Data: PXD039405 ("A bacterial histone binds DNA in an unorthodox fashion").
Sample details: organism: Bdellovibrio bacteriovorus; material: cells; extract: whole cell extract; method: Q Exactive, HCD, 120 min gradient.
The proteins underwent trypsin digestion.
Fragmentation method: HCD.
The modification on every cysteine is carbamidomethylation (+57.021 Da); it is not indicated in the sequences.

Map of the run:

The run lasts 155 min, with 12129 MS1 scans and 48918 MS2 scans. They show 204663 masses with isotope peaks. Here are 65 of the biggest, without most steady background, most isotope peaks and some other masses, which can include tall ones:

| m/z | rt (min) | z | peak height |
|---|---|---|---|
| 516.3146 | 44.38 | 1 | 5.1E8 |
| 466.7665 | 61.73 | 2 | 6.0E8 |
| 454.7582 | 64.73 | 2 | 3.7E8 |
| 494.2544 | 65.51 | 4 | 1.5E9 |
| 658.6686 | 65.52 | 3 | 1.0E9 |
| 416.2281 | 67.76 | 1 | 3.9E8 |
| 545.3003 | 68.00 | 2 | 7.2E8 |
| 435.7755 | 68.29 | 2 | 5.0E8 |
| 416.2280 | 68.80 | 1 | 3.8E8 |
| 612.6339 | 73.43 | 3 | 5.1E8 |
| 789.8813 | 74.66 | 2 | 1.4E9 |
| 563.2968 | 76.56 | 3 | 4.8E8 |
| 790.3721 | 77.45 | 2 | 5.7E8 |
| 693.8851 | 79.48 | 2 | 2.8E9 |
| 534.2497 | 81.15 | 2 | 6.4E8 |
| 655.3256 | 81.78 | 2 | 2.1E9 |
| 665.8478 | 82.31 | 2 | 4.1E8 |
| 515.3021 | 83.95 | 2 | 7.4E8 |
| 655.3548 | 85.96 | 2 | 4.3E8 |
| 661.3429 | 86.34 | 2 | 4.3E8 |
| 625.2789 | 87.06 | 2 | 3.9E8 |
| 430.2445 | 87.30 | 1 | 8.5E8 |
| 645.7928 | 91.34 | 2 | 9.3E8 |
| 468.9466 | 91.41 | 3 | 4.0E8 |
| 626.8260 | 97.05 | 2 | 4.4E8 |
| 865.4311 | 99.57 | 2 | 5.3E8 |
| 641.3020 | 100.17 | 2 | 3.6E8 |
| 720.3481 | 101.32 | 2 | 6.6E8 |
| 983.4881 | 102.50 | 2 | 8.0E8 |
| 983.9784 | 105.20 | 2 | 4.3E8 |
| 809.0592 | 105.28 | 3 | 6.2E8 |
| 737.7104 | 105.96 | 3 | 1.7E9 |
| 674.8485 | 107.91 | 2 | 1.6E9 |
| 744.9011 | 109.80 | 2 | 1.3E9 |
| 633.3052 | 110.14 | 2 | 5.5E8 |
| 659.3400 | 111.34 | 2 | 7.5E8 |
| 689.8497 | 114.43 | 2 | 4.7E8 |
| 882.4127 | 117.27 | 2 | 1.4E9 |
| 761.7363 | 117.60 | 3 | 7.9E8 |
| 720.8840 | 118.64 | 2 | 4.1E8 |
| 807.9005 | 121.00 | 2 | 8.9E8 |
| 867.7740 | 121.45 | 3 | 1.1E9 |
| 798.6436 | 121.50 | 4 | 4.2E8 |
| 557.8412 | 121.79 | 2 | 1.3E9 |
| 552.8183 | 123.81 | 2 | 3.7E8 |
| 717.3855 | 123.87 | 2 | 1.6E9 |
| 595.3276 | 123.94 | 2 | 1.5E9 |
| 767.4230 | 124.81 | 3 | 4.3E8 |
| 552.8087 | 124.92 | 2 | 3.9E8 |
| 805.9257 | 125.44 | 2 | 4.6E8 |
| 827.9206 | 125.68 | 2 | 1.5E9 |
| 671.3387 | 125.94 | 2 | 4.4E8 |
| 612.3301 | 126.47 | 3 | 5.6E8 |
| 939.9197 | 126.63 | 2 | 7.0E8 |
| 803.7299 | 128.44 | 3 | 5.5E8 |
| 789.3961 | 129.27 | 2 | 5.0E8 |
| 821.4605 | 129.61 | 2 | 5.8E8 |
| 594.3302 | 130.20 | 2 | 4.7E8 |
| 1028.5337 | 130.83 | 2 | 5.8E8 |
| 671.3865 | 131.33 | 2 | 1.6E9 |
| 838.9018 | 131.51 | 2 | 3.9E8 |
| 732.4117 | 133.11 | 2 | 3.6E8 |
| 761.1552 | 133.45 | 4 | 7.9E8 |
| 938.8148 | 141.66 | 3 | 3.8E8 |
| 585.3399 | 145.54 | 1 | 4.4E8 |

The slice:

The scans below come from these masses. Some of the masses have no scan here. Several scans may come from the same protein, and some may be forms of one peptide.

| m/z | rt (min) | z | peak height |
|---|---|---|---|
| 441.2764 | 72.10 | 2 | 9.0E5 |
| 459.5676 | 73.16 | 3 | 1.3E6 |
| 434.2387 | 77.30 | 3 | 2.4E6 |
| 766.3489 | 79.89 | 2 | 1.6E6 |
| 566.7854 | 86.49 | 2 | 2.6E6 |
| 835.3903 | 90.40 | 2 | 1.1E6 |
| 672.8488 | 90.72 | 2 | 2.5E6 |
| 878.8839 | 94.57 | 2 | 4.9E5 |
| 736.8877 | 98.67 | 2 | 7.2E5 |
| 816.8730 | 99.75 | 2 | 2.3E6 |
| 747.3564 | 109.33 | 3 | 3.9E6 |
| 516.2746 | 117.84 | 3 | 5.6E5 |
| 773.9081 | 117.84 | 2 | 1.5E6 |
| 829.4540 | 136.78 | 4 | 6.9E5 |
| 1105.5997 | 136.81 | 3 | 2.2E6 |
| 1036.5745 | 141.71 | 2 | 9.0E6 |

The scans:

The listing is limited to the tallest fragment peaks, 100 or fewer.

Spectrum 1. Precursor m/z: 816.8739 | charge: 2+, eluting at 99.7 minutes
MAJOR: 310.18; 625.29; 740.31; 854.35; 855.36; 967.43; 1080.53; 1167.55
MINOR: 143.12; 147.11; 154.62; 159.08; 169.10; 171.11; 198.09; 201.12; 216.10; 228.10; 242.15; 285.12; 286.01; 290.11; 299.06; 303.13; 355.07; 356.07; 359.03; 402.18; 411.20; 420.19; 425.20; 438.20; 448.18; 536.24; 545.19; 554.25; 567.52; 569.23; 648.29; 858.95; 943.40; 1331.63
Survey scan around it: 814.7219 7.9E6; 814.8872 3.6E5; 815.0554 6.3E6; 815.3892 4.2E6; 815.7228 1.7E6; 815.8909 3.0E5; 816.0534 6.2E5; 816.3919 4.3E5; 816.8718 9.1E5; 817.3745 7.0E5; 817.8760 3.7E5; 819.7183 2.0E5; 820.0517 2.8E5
Peak identities:
147.11 → y1 +K
310.18 → y2 +Y
425.20 → y3 +D
554.25 → y4 +E
625.29 → y5 +A
740.31 → y6 +D
854.35 → y7 +N
967.43 → y8 +L
1080.53 → y9 +L
1167.55 → y10 +S
159.08 → b2 +GT
216.10 → b3 +G
303.13 → b4 +S
536.24 → y4-H2O
198.09 → b3-H2O
285.12 → b4-H2O
448.18 → b5-H2O
648.29 → b7-H2O
201.12 → int SL
Best hit: GTGSYSLLNDAEDYK
Estimated confidence: 0.99
Not ruled out: none close
Protein: VWFA domain-containing protein (Bd1483, Q6MMY6)

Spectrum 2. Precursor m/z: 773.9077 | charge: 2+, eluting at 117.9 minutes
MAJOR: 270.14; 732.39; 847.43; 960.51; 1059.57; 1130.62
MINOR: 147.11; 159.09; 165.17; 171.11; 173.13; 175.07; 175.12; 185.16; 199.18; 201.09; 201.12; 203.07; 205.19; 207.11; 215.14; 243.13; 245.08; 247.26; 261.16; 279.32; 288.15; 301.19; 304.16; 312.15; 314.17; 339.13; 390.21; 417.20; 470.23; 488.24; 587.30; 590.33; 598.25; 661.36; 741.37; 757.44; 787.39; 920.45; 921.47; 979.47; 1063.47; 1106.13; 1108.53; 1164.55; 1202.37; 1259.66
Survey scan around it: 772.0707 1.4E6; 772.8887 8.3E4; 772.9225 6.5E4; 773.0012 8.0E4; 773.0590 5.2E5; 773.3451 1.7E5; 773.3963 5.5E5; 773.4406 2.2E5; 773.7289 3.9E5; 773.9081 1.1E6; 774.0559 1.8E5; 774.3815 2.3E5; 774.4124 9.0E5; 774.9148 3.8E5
Peak identities:
175.12 → y1 +R
390.21 → y3 +NT
590.33 → y5 +SI
661.36 → y6 +A
732.39 → y7 +A
847.43 → y8 +D
960.51 → y9 +I
1059.57 → y10 +V
1130.62 → y11 +A
1259.66 → y12 +E
175.07 → b2 +SS
288.15 → b3 +I
417.20 → b4 +E
488.24 → b5 +A
587.30 → b6 +V
270.14 → b3-H2O
470.23 → b5-H2O
171.11 → int AV
173.13 → int SI-CO
201.09 → int EA
201.12 → int SI
215.14 → int IE-CO
243.13 → int IE
314.17 → int IEA
Best hit: SSIEAVIDAASINTR
Estimated confidence: 0.99
Not ruled out: none close
Protein: Lipid/polyisoprenoid-binding YceI-like domain-containing protein (Bd2836, Q6MJE2)

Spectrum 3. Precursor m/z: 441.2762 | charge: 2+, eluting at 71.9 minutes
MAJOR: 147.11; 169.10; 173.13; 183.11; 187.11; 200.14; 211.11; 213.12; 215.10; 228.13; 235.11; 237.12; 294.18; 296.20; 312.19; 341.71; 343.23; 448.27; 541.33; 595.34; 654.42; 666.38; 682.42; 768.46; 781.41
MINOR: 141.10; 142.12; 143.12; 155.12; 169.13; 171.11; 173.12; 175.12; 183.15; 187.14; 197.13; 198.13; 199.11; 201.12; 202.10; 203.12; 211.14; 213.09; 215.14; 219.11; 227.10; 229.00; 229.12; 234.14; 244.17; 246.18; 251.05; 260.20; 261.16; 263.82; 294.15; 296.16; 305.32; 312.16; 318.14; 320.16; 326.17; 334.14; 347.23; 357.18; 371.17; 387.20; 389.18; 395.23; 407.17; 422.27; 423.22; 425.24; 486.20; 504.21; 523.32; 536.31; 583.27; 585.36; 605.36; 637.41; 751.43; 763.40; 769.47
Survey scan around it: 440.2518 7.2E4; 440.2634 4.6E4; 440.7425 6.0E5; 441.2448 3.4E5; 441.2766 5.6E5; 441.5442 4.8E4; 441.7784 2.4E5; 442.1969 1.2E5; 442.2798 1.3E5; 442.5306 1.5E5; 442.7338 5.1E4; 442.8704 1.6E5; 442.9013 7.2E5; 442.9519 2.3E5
Peak identities:
147.11 → y1 +K
246.18 → y2 +V
343.23 → y3 +P
541.33 → y5 +TP
654.42 → y6 +I
768.46 → y7 +N
228.13 → b2 +LN
422.27 → y4-H2O
523.32 → y5-H2O
751.43 → y7-NH3
211.11 → b2-NH3
425.24 → b4-NH3
200.14 → a2
294.18 → int PPV
312.19 → int ITP
395.23 → int TPPV
Best hit: LNITPPVK
Estimated confidence: 0.99
Not ruled out: none close
Protein: Cell morphology protein (Bd2392, Q6MKJ6)

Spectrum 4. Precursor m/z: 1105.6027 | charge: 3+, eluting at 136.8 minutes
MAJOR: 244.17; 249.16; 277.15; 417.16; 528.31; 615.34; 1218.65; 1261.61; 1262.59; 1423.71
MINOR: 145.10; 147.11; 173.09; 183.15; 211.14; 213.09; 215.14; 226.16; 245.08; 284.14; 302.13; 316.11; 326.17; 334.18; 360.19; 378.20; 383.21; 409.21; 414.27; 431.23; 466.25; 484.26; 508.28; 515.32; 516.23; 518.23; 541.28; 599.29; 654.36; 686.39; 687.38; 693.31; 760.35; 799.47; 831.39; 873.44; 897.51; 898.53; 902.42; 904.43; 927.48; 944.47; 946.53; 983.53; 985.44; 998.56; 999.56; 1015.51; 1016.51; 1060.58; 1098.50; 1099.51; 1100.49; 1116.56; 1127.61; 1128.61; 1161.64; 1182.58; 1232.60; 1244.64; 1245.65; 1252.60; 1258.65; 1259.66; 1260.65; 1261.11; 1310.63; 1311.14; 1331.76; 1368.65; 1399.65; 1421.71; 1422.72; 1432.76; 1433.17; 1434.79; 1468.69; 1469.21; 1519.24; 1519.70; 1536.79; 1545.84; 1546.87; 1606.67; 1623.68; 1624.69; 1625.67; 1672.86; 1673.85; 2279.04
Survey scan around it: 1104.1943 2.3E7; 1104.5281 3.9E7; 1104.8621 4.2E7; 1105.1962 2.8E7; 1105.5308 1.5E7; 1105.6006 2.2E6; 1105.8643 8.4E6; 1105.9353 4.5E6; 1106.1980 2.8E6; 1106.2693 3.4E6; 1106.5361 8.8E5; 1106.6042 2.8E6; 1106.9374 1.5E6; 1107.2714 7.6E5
Peak identities:
147.11 → y1 +K
528.31 → y5
615.34 → y6 +S
686.39 → y7 +A
799.47 → y8 +L
946.53 → y9 +F
1060.58 → y10 +N
1161.64 → y11 +T
1218.65 → y12 +G
1331.76 → y13 +L
1432.76 → y14 +T
1545.84 → y15 +I
211.14 → b2 +LP
760.35 → b7
873.44 → b8 +L
944.47 → b9 +A
1015.51 → b10 +A
1116.56 → b11 +T
1244.64 → b12 +K
1258.65 → b24^2
484.26 → b5-H2O
983.53 → b19-H2O^2
183.15 → a2
316.11 → int GEE
326.17 → int PDL
1016.51 → b10 13C
1245.65 → b12 13C
Best hit: LPSFGEELAATKPDLTVITLGTNFLASPGNIK
Estimated confidence: 0.99
Not ruled out: none close
Protein: Cell morphology protein (Bd2392, Q6MKJ6)
Apparently also in the isolation window: YITAEDVGTSVQDMEHIYMETPWVTGIPK [z=3] - y2 244.17, b2 277.15, b3 378.20, y4 414.27, y5 515.32, b6 693.31, y8 897.51, y10 1127.61, y12 1421.71

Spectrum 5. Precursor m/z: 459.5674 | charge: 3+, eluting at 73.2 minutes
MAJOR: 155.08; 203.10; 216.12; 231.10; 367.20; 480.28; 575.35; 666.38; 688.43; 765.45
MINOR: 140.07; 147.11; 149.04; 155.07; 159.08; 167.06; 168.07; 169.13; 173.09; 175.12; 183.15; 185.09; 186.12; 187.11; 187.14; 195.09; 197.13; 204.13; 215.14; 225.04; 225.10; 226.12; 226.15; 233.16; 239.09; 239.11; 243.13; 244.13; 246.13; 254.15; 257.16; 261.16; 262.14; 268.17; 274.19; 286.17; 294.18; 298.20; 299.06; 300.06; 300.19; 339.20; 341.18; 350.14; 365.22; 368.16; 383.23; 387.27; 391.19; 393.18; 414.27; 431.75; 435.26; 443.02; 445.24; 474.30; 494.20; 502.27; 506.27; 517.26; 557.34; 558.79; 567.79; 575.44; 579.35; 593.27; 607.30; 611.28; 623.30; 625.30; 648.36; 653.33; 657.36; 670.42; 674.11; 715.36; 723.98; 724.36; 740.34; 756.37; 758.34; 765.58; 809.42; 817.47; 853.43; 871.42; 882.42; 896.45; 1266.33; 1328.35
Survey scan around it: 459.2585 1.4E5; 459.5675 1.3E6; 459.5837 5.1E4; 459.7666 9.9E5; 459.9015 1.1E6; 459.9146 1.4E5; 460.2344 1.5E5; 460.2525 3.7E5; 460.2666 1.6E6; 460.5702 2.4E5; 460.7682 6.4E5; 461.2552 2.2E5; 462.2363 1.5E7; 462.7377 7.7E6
Peak identities:
147.11 → y1 +K
262.14 → y2 +D
393.18 → y3 +M
506.27 → y4 +I
653.33 → y5 +F
809.42 → y7 +GV
896.45 → y8 +S
517.26 → y9^2 +H
567.79 → y10^2 +T
243.13 → b2 +IE
625.30 → b6
724.36 → b7 +V
871.42 → b8 +F
244.13 → y2-H2O
558.79 → y10-H2O^2
623.30 → y11-H2O^2
853.43 → b8-H2O
215.14 → a2
Best hit: IETHSGVFIMDK
Estimated confidence: 0.90
Not ruled out: none close
Protein: VWFA domain-containing protein (Bd1483, Q6MMY6)
Apparently also in the isolation window: TELTSIVR [z=2] - y1 175.12, b2 231.10, y2 274.19, y3 387.27, y4 474.30, y5 575.35, y6 688.43, y7 817.47

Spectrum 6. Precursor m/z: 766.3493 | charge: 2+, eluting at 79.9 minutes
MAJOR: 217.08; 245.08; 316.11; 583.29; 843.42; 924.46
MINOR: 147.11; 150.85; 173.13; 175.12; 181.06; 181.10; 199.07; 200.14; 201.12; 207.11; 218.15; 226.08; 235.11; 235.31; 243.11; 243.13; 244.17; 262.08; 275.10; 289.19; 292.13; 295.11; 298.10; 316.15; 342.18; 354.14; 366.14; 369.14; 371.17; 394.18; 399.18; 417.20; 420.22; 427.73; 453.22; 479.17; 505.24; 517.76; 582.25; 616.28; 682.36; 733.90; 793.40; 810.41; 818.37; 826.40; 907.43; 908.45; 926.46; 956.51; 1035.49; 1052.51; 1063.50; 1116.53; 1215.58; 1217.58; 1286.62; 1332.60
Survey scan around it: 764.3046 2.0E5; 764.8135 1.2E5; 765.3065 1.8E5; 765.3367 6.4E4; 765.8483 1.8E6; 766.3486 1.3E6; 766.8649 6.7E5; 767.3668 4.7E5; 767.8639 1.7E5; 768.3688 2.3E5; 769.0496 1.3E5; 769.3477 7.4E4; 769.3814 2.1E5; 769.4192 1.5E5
Peak identities: nothing assigned
Best hit: none found

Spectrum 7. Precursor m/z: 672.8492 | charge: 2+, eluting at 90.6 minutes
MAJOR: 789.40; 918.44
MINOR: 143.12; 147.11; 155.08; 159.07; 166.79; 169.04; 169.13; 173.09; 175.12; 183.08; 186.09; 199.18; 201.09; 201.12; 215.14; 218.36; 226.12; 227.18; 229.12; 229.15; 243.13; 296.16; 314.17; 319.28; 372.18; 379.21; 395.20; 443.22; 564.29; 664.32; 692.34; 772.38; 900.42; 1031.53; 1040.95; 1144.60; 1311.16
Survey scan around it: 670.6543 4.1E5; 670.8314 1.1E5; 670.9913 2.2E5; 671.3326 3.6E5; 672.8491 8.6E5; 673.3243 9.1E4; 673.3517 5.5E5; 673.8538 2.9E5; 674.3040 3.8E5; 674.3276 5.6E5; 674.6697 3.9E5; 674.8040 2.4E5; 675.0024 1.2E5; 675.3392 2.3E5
Peak identities:
175.12 → y1 +R
379.21 → y3 +GF
564.29 → y5 +NA
789.40 → y7 +PQ
395.20 → y7^2
918.44 → y8 +E
1031.53 → y9 +L
1144.60 → y10 +L
201.09 → b2 +EA
314.17 → b3 +L
772.38 → y7-NH3
900.42 → y8-H2O
183.08 → b2-H2O
296.16 → b3-H2O
173.09 → a2
186.09 → int NA
199.18 → int LL-CO
215.14 → int LE-CO
226.12 → int PQ
227.18 → int LL
243.13 → int LE
Best hit: EALLEPQNAGFR
Estimated confidence: 0.99
Not ruled out: none close
Protein: VWFA domain-containing protein (Bd1483, Q6MMY6)

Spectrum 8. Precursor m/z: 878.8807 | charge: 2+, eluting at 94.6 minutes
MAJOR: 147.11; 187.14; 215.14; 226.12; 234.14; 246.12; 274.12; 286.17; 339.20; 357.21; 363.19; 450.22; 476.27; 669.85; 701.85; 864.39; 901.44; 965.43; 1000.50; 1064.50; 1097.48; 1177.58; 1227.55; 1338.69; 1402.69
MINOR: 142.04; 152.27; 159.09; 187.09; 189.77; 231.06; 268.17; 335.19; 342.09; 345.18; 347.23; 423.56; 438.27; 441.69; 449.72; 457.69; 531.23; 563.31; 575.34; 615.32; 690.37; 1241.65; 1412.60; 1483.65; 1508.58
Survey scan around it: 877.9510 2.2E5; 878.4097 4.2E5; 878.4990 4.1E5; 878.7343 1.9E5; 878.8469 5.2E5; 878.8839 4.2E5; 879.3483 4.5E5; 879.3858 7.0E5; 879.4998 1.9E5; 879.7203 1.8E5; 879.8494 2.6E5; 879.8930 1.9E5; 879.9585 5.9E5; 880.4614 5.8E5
Peak identities:
147.11 → y1 +K
335.19 → y3 +ST
450.22 → y4 +D
563.31 → y5 +I
1412.60 → y12
1483.65 → y13 +A
274.12 → b2 +SW
531.23 → b5 +ADA
246.12 → a2
159.09 → imm. W
Best hit: SWADANNCQFIDSTK
Estimated confidence: 0.99
Not ruled out: none close
Protein: Cell morphology protein (Bd2392, Q6MKJ6)
Apparently also in the isolation window: DDEGNEMEM[Oxidation]DVIESK [z=2] - b2 231.06, y2 234.14, y3 363.19, y4 476.27, y5 575.34, y6 690.37, y9 1097.48

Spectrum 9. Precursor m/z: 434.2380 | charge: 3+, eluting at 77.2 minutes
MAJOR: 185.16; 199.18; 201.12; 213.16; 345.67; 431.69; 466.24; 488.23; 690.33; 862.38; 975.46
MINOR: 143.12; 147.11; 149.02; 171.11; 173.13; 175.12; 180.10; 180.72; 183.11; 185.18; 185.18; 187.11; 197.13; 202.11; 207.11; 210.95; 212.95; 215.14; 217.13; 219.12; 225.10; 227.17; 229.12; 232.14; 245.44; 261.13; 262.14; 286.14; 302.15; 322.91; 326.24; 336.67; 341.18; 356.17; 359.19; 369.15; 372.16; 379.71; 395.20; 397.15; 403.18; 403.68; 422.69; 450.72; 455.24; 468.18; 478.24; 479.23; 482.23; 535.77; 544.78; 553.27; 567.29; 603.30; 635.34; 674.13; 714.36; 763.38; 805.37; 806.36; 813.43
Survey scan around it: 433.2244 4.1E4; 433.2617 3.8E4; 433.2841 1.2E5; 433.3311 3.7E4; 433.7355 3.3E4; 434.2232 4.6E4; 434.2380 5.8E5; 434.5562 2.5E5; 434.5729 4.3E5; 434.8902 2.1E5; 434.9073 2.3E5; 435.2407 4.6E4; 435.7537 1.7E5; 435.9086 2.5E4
Peak identities:
175.12 → y1 +R
232.14 → y2 +G
395.20 → y3 +Y
466.24 → y4 +A
603.30 → y5 +H
302.15 → y5^2
690.33 → y6 +S
345.67 → y6^2
403.18 → y7^2 +D
862.38 → y8 +G
431.69 → y8^2
975.46 → y9 +L
488.23 → y9^2
544.78 → y10^2 +L
213.16 → b2 +VL
326.24 → b3 +L
336.67 → y6-H2O^2
422.69 → y8-H2O^2
479.23 → y9-H2O^2
535.77 → y10-H2O^2
185.16 → a2
143.12 → int LG-CO
171.11 → int LG
199.18 → int LL-CO
225.10 → int SH
227.17 → int LL
286.14 → int LGD
397.15 → int GDSH
403.68 → y7^2 13C
Best hit: VLLLGDSHAYGR
Estimated confidence: 0.99
Not ruled out: none close
Protein: Cell morphology protein (Bd2392, Q6MKJ6)

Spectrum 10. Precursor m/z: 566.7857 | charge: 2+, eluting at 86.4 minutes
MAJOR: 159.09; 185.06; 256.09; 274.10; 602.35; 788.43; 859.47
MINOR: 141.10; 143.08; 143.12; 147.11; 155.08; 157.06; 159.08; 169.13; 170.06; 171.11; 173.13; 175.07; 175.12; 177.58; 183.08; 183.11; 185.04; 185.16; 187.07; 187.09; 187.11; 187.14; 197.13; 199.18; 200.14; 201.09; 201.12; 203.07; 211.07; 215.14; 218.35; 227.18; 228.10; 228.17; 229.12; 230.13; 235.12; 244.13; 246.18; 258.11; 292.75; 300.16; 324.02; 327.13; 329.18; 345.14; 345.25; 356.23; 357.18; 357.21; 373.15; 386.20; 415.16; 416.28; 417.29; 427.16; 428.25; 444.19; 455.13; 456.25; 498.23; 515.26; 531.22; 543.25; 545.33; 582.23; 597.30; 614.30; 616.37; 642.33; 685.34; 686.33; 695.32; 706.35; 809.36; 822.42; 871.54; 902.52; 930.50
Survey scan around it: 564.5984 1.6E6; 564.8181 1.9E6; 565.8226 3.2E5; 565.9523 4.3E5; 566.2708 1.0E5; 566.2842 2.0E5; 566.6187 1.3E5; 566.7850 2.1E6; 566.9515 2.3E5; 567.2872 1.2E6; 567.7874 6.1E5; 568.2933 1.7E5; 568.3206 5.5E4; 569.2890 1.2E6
Peak identities:
147.11 → y1 +K
246.18 → y2 +V
345.25 → y3 +V
416.28 → y4 +A
545.33 → y5 +E
602.35 → y6 +G
788.43 → y7 +W
859.47 → y8 +A
930.50 → y9 +A
203.07 → b2 +DS
274.10 → b3 +A
345.14 → b4 +A
531.22 → b5 +W
228.17 → y2-H2O
386.20 → y7-NH3^2
185.06 → b2-H2O
256.09 → b3-H2O
327.13 → b4-H2O
175.07 → a2
143.08 → int AA
143.12 → int AV-CO
159.08 → int SA
171.11 → int AV
183.08 → int EA-H2O
187.07 → int GE
201.09 → int EA
300.16 → int EAV
357.18 → int GEAV
373.15 → int WGE
444.19 → int AWGE
159.09 → imm. W
Best hit: DSAAWGEAVVK
Estimated confidence: 0.99
Not ruled out: none close
Protein: Cell morphology protein (Bd2392, Q6MKJ6)

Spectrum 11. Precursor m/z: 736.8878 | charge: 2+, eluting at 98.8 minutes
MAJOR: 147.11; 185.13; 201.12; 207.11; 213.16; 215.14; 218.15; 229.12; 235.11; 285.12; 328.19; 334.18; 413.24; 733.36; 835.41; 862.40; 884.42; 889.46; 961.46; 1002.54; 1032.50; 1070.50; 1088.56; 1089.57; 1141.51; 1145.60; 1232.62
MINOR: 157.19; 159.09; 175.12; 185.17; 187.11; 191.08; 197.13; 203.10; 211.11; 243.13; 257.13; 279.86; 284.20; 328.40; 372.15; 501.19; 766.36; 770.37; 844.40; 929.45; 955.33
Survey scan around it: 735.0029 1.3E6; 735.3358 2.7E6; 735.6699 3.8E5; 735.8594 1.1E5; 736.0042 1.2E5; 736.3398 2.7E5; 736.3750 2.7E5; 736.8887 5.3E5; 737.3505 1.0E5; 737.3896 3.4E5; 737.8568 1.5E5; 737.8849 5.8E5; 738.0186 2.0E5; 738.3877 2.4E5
Peak identities:
147.11 → y1 +K
733.36 → y7
862.40 → y8 +E
961.46 → y9 +V
1032.50 → y10 +A
1145.60 → y11 +L
229.12 → b2 +EV
328.19 → b3 +V
844.40 → y8-H2O
211.11 → b2-H2O
201.12 → a2
284.20 → int VLA
413.24 → int LAVE
Best hit: EVVLAVEGPTAEMK
Estimated confidence: 0.99
Not ruled out: none close
Protein: Lipid/polyisoprenoid-binding YceI-like domain-containing protein (Bd2836, Q6MJE2)

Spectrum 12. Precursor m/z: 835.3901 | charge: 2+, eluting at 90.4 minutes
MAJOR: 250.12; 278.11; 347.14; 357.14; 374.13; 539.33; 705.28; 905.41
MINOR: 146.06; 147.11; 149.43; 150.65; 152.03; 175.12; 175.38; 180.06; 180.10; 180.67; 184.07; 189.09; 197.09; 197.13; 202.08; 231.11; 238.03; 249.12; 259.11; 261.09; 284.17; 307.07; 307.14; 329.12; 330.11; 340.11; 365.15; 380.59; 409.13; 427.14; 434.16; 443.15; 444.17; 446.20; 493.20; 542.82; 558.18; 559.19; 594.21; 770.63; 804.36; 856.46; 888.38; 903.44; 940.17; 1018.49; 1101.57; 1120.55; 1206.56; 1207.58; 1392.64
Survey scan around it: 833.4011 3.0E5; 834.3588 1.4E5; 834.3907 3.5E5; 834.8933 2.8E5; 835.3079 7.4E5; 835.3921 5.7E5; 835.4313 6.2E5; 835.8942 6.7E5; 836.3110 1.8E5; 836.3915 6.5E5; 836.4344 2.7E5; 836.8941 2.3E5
Peak identities:
147.11 → y1 +K
307.14 → y2 +C
493.20 → y4 +DA
705.28 → y6 +PD
804.36 → y7 +V
905.41 → y8 +T
1018.49 → y9 +I
1206.56 → y11 +ST
1392.64 → y13 +SV
278.11 → b2 +NY
365.15 → b3 +S
888.38 → y8-NH3
261.09 → b2-NH3
347.14 → b3-H2O
446.20 → b4-H2O
250.12 → a2
189.09 → int ST
197.13 → int VP
Best hit: NYSVSTITVPDDACK
Estimated confidence: 0.99
Not ruled out: none close
Protein: VWFA domain-containing protein (Bd1483, Q6MMY6)

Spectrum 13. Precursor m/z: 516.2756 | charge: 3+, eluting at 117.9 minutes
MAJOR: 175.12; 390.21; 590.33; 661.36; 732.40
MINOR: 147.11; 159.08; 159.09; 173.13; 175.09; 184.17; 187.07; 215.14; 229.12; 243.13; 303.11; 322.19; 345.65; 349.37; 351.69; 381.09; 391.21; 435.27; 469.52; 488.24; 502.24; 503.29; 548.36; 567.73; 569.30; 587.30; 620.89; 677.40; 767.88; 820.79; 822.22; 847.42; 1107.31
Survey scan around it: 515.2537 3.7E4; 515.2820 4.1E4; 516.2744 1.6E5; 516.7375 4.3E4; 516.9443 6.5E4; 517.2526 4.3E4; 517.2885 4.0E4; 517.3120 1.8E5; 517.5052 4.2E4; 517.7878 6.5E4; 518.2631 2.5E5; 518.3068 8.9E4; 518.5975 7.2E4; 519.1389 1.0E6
The same neutral mass as scan 2, in a different charge state and at about the same time. Recurring here: scan 2's b5, b6, y1, y3, y5, y6, y7 and y8.
Peak identities:
175.12 → y1 +R
390.21 → y3 +NT
503.29 → y4 +I
590.33 → y5 +S
661.36 → y6 +A
732.40 → y7 +A
847.42 → y8 +D
488.24 → b5
587.30 → b6 +V
322.19 → y6-H2O^2
569.30 → b6-H2O
159.08 → int AS
187.07 → int DA
215.14 → int IE-CO
229.12 → int ID
243.13 → int IE
Best hit: SSIEAVIDAASINTR
Estimated confidence: 0.99
Not ruled out: none close
Protein: Lipid/polyisoprenoid-binding YceI-like domain-containing protein (Bd2836, Q6MJE2)

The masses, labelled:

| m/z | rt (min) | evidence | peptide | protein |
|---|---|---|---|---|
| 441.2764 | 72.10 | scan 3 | LNITPPVK | Cell morphology protein (Q6MKJ6) |
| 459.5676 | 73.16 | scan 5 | IETHSGVFIMDK | VWFA domain-containing protein (Q6MMY6) |
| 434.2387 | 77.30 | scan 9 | VLLLGDSHAYGR | Cell morphology protein (Q6MKJ6) |
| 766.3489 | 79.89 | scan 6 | unknown | - |
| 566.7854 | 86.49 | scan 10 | DSAAWGEAVVK | Cell morphology protein (Q6MKJ6) |
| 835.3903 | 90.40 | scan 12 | NYSVSTITVPDDACK | VWFA domain-containing protein (Q6MMY6) |
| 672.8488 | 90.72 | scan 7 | EALLEPQNAGFR | VWFA domain-containing protein (Q6MMY6) |
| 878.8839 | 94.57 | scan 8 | SWADANNCQFIDSTK | Cell morphology protein (Q6MKJ6) |
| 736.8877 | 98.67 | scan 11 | EVVLAVEGPTAEMK | Lipid/polyisoprenoid-binding YceI-like domain-containing protein (Q6MJE2) |
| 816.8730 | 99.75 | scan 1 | GTGSYSLLNDAEDYK | VWFA domain-containing protein (Q6MMY6) |
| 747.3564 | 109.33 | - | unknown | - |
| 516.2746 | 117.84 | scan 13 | SSIEAVIDAASINTR | Lipid/polyisoprenoid-binding YceI-like domain-containing protein (Q6MJE2) |
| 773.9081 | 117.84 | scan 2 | SSIEAVIDAASINTR | Lipid/polyisoprenoid-binding YceI-like domain-containing protein (Q6MJE2) |
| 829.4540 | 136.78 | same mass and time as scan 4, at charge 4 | LPSFGEELAATKPDLTVITLGTNFLASPGNIK | Cell morphology protein (Q6MKJ6) |
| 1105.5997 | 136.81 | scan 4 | LPSFGEELAATKPDLTVITLGTNFLASPGNIK | Cell morphology protein (Q6MKJ6) |
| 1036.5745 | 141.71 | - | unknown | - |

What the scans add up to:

- Scans 1, 5, 7 and 12: 4 peptides of VWFA domain-containing protein (Bd1483, Q6MMY6). These scans cover residues 25-39, 121-132, 163-174 and 225-239 of its 353 residues.
- Scans 2, 11 and 13: 2 peptides of Lipid/polyisoprenoid-binding YceI-like domain-containing protein (Bd2836, Q6MJE2). These scans cover residues 48-62 and 112-125 of its 177 residues.
- Scans 3, 4, 8, 9 and 10: 5 peptides of Cell morphology protein (Bd2392, Q6MKJ6). These scans cover residues 25-36, 96-127, 173-187, 205-215 and 220-227 of its 243 residues.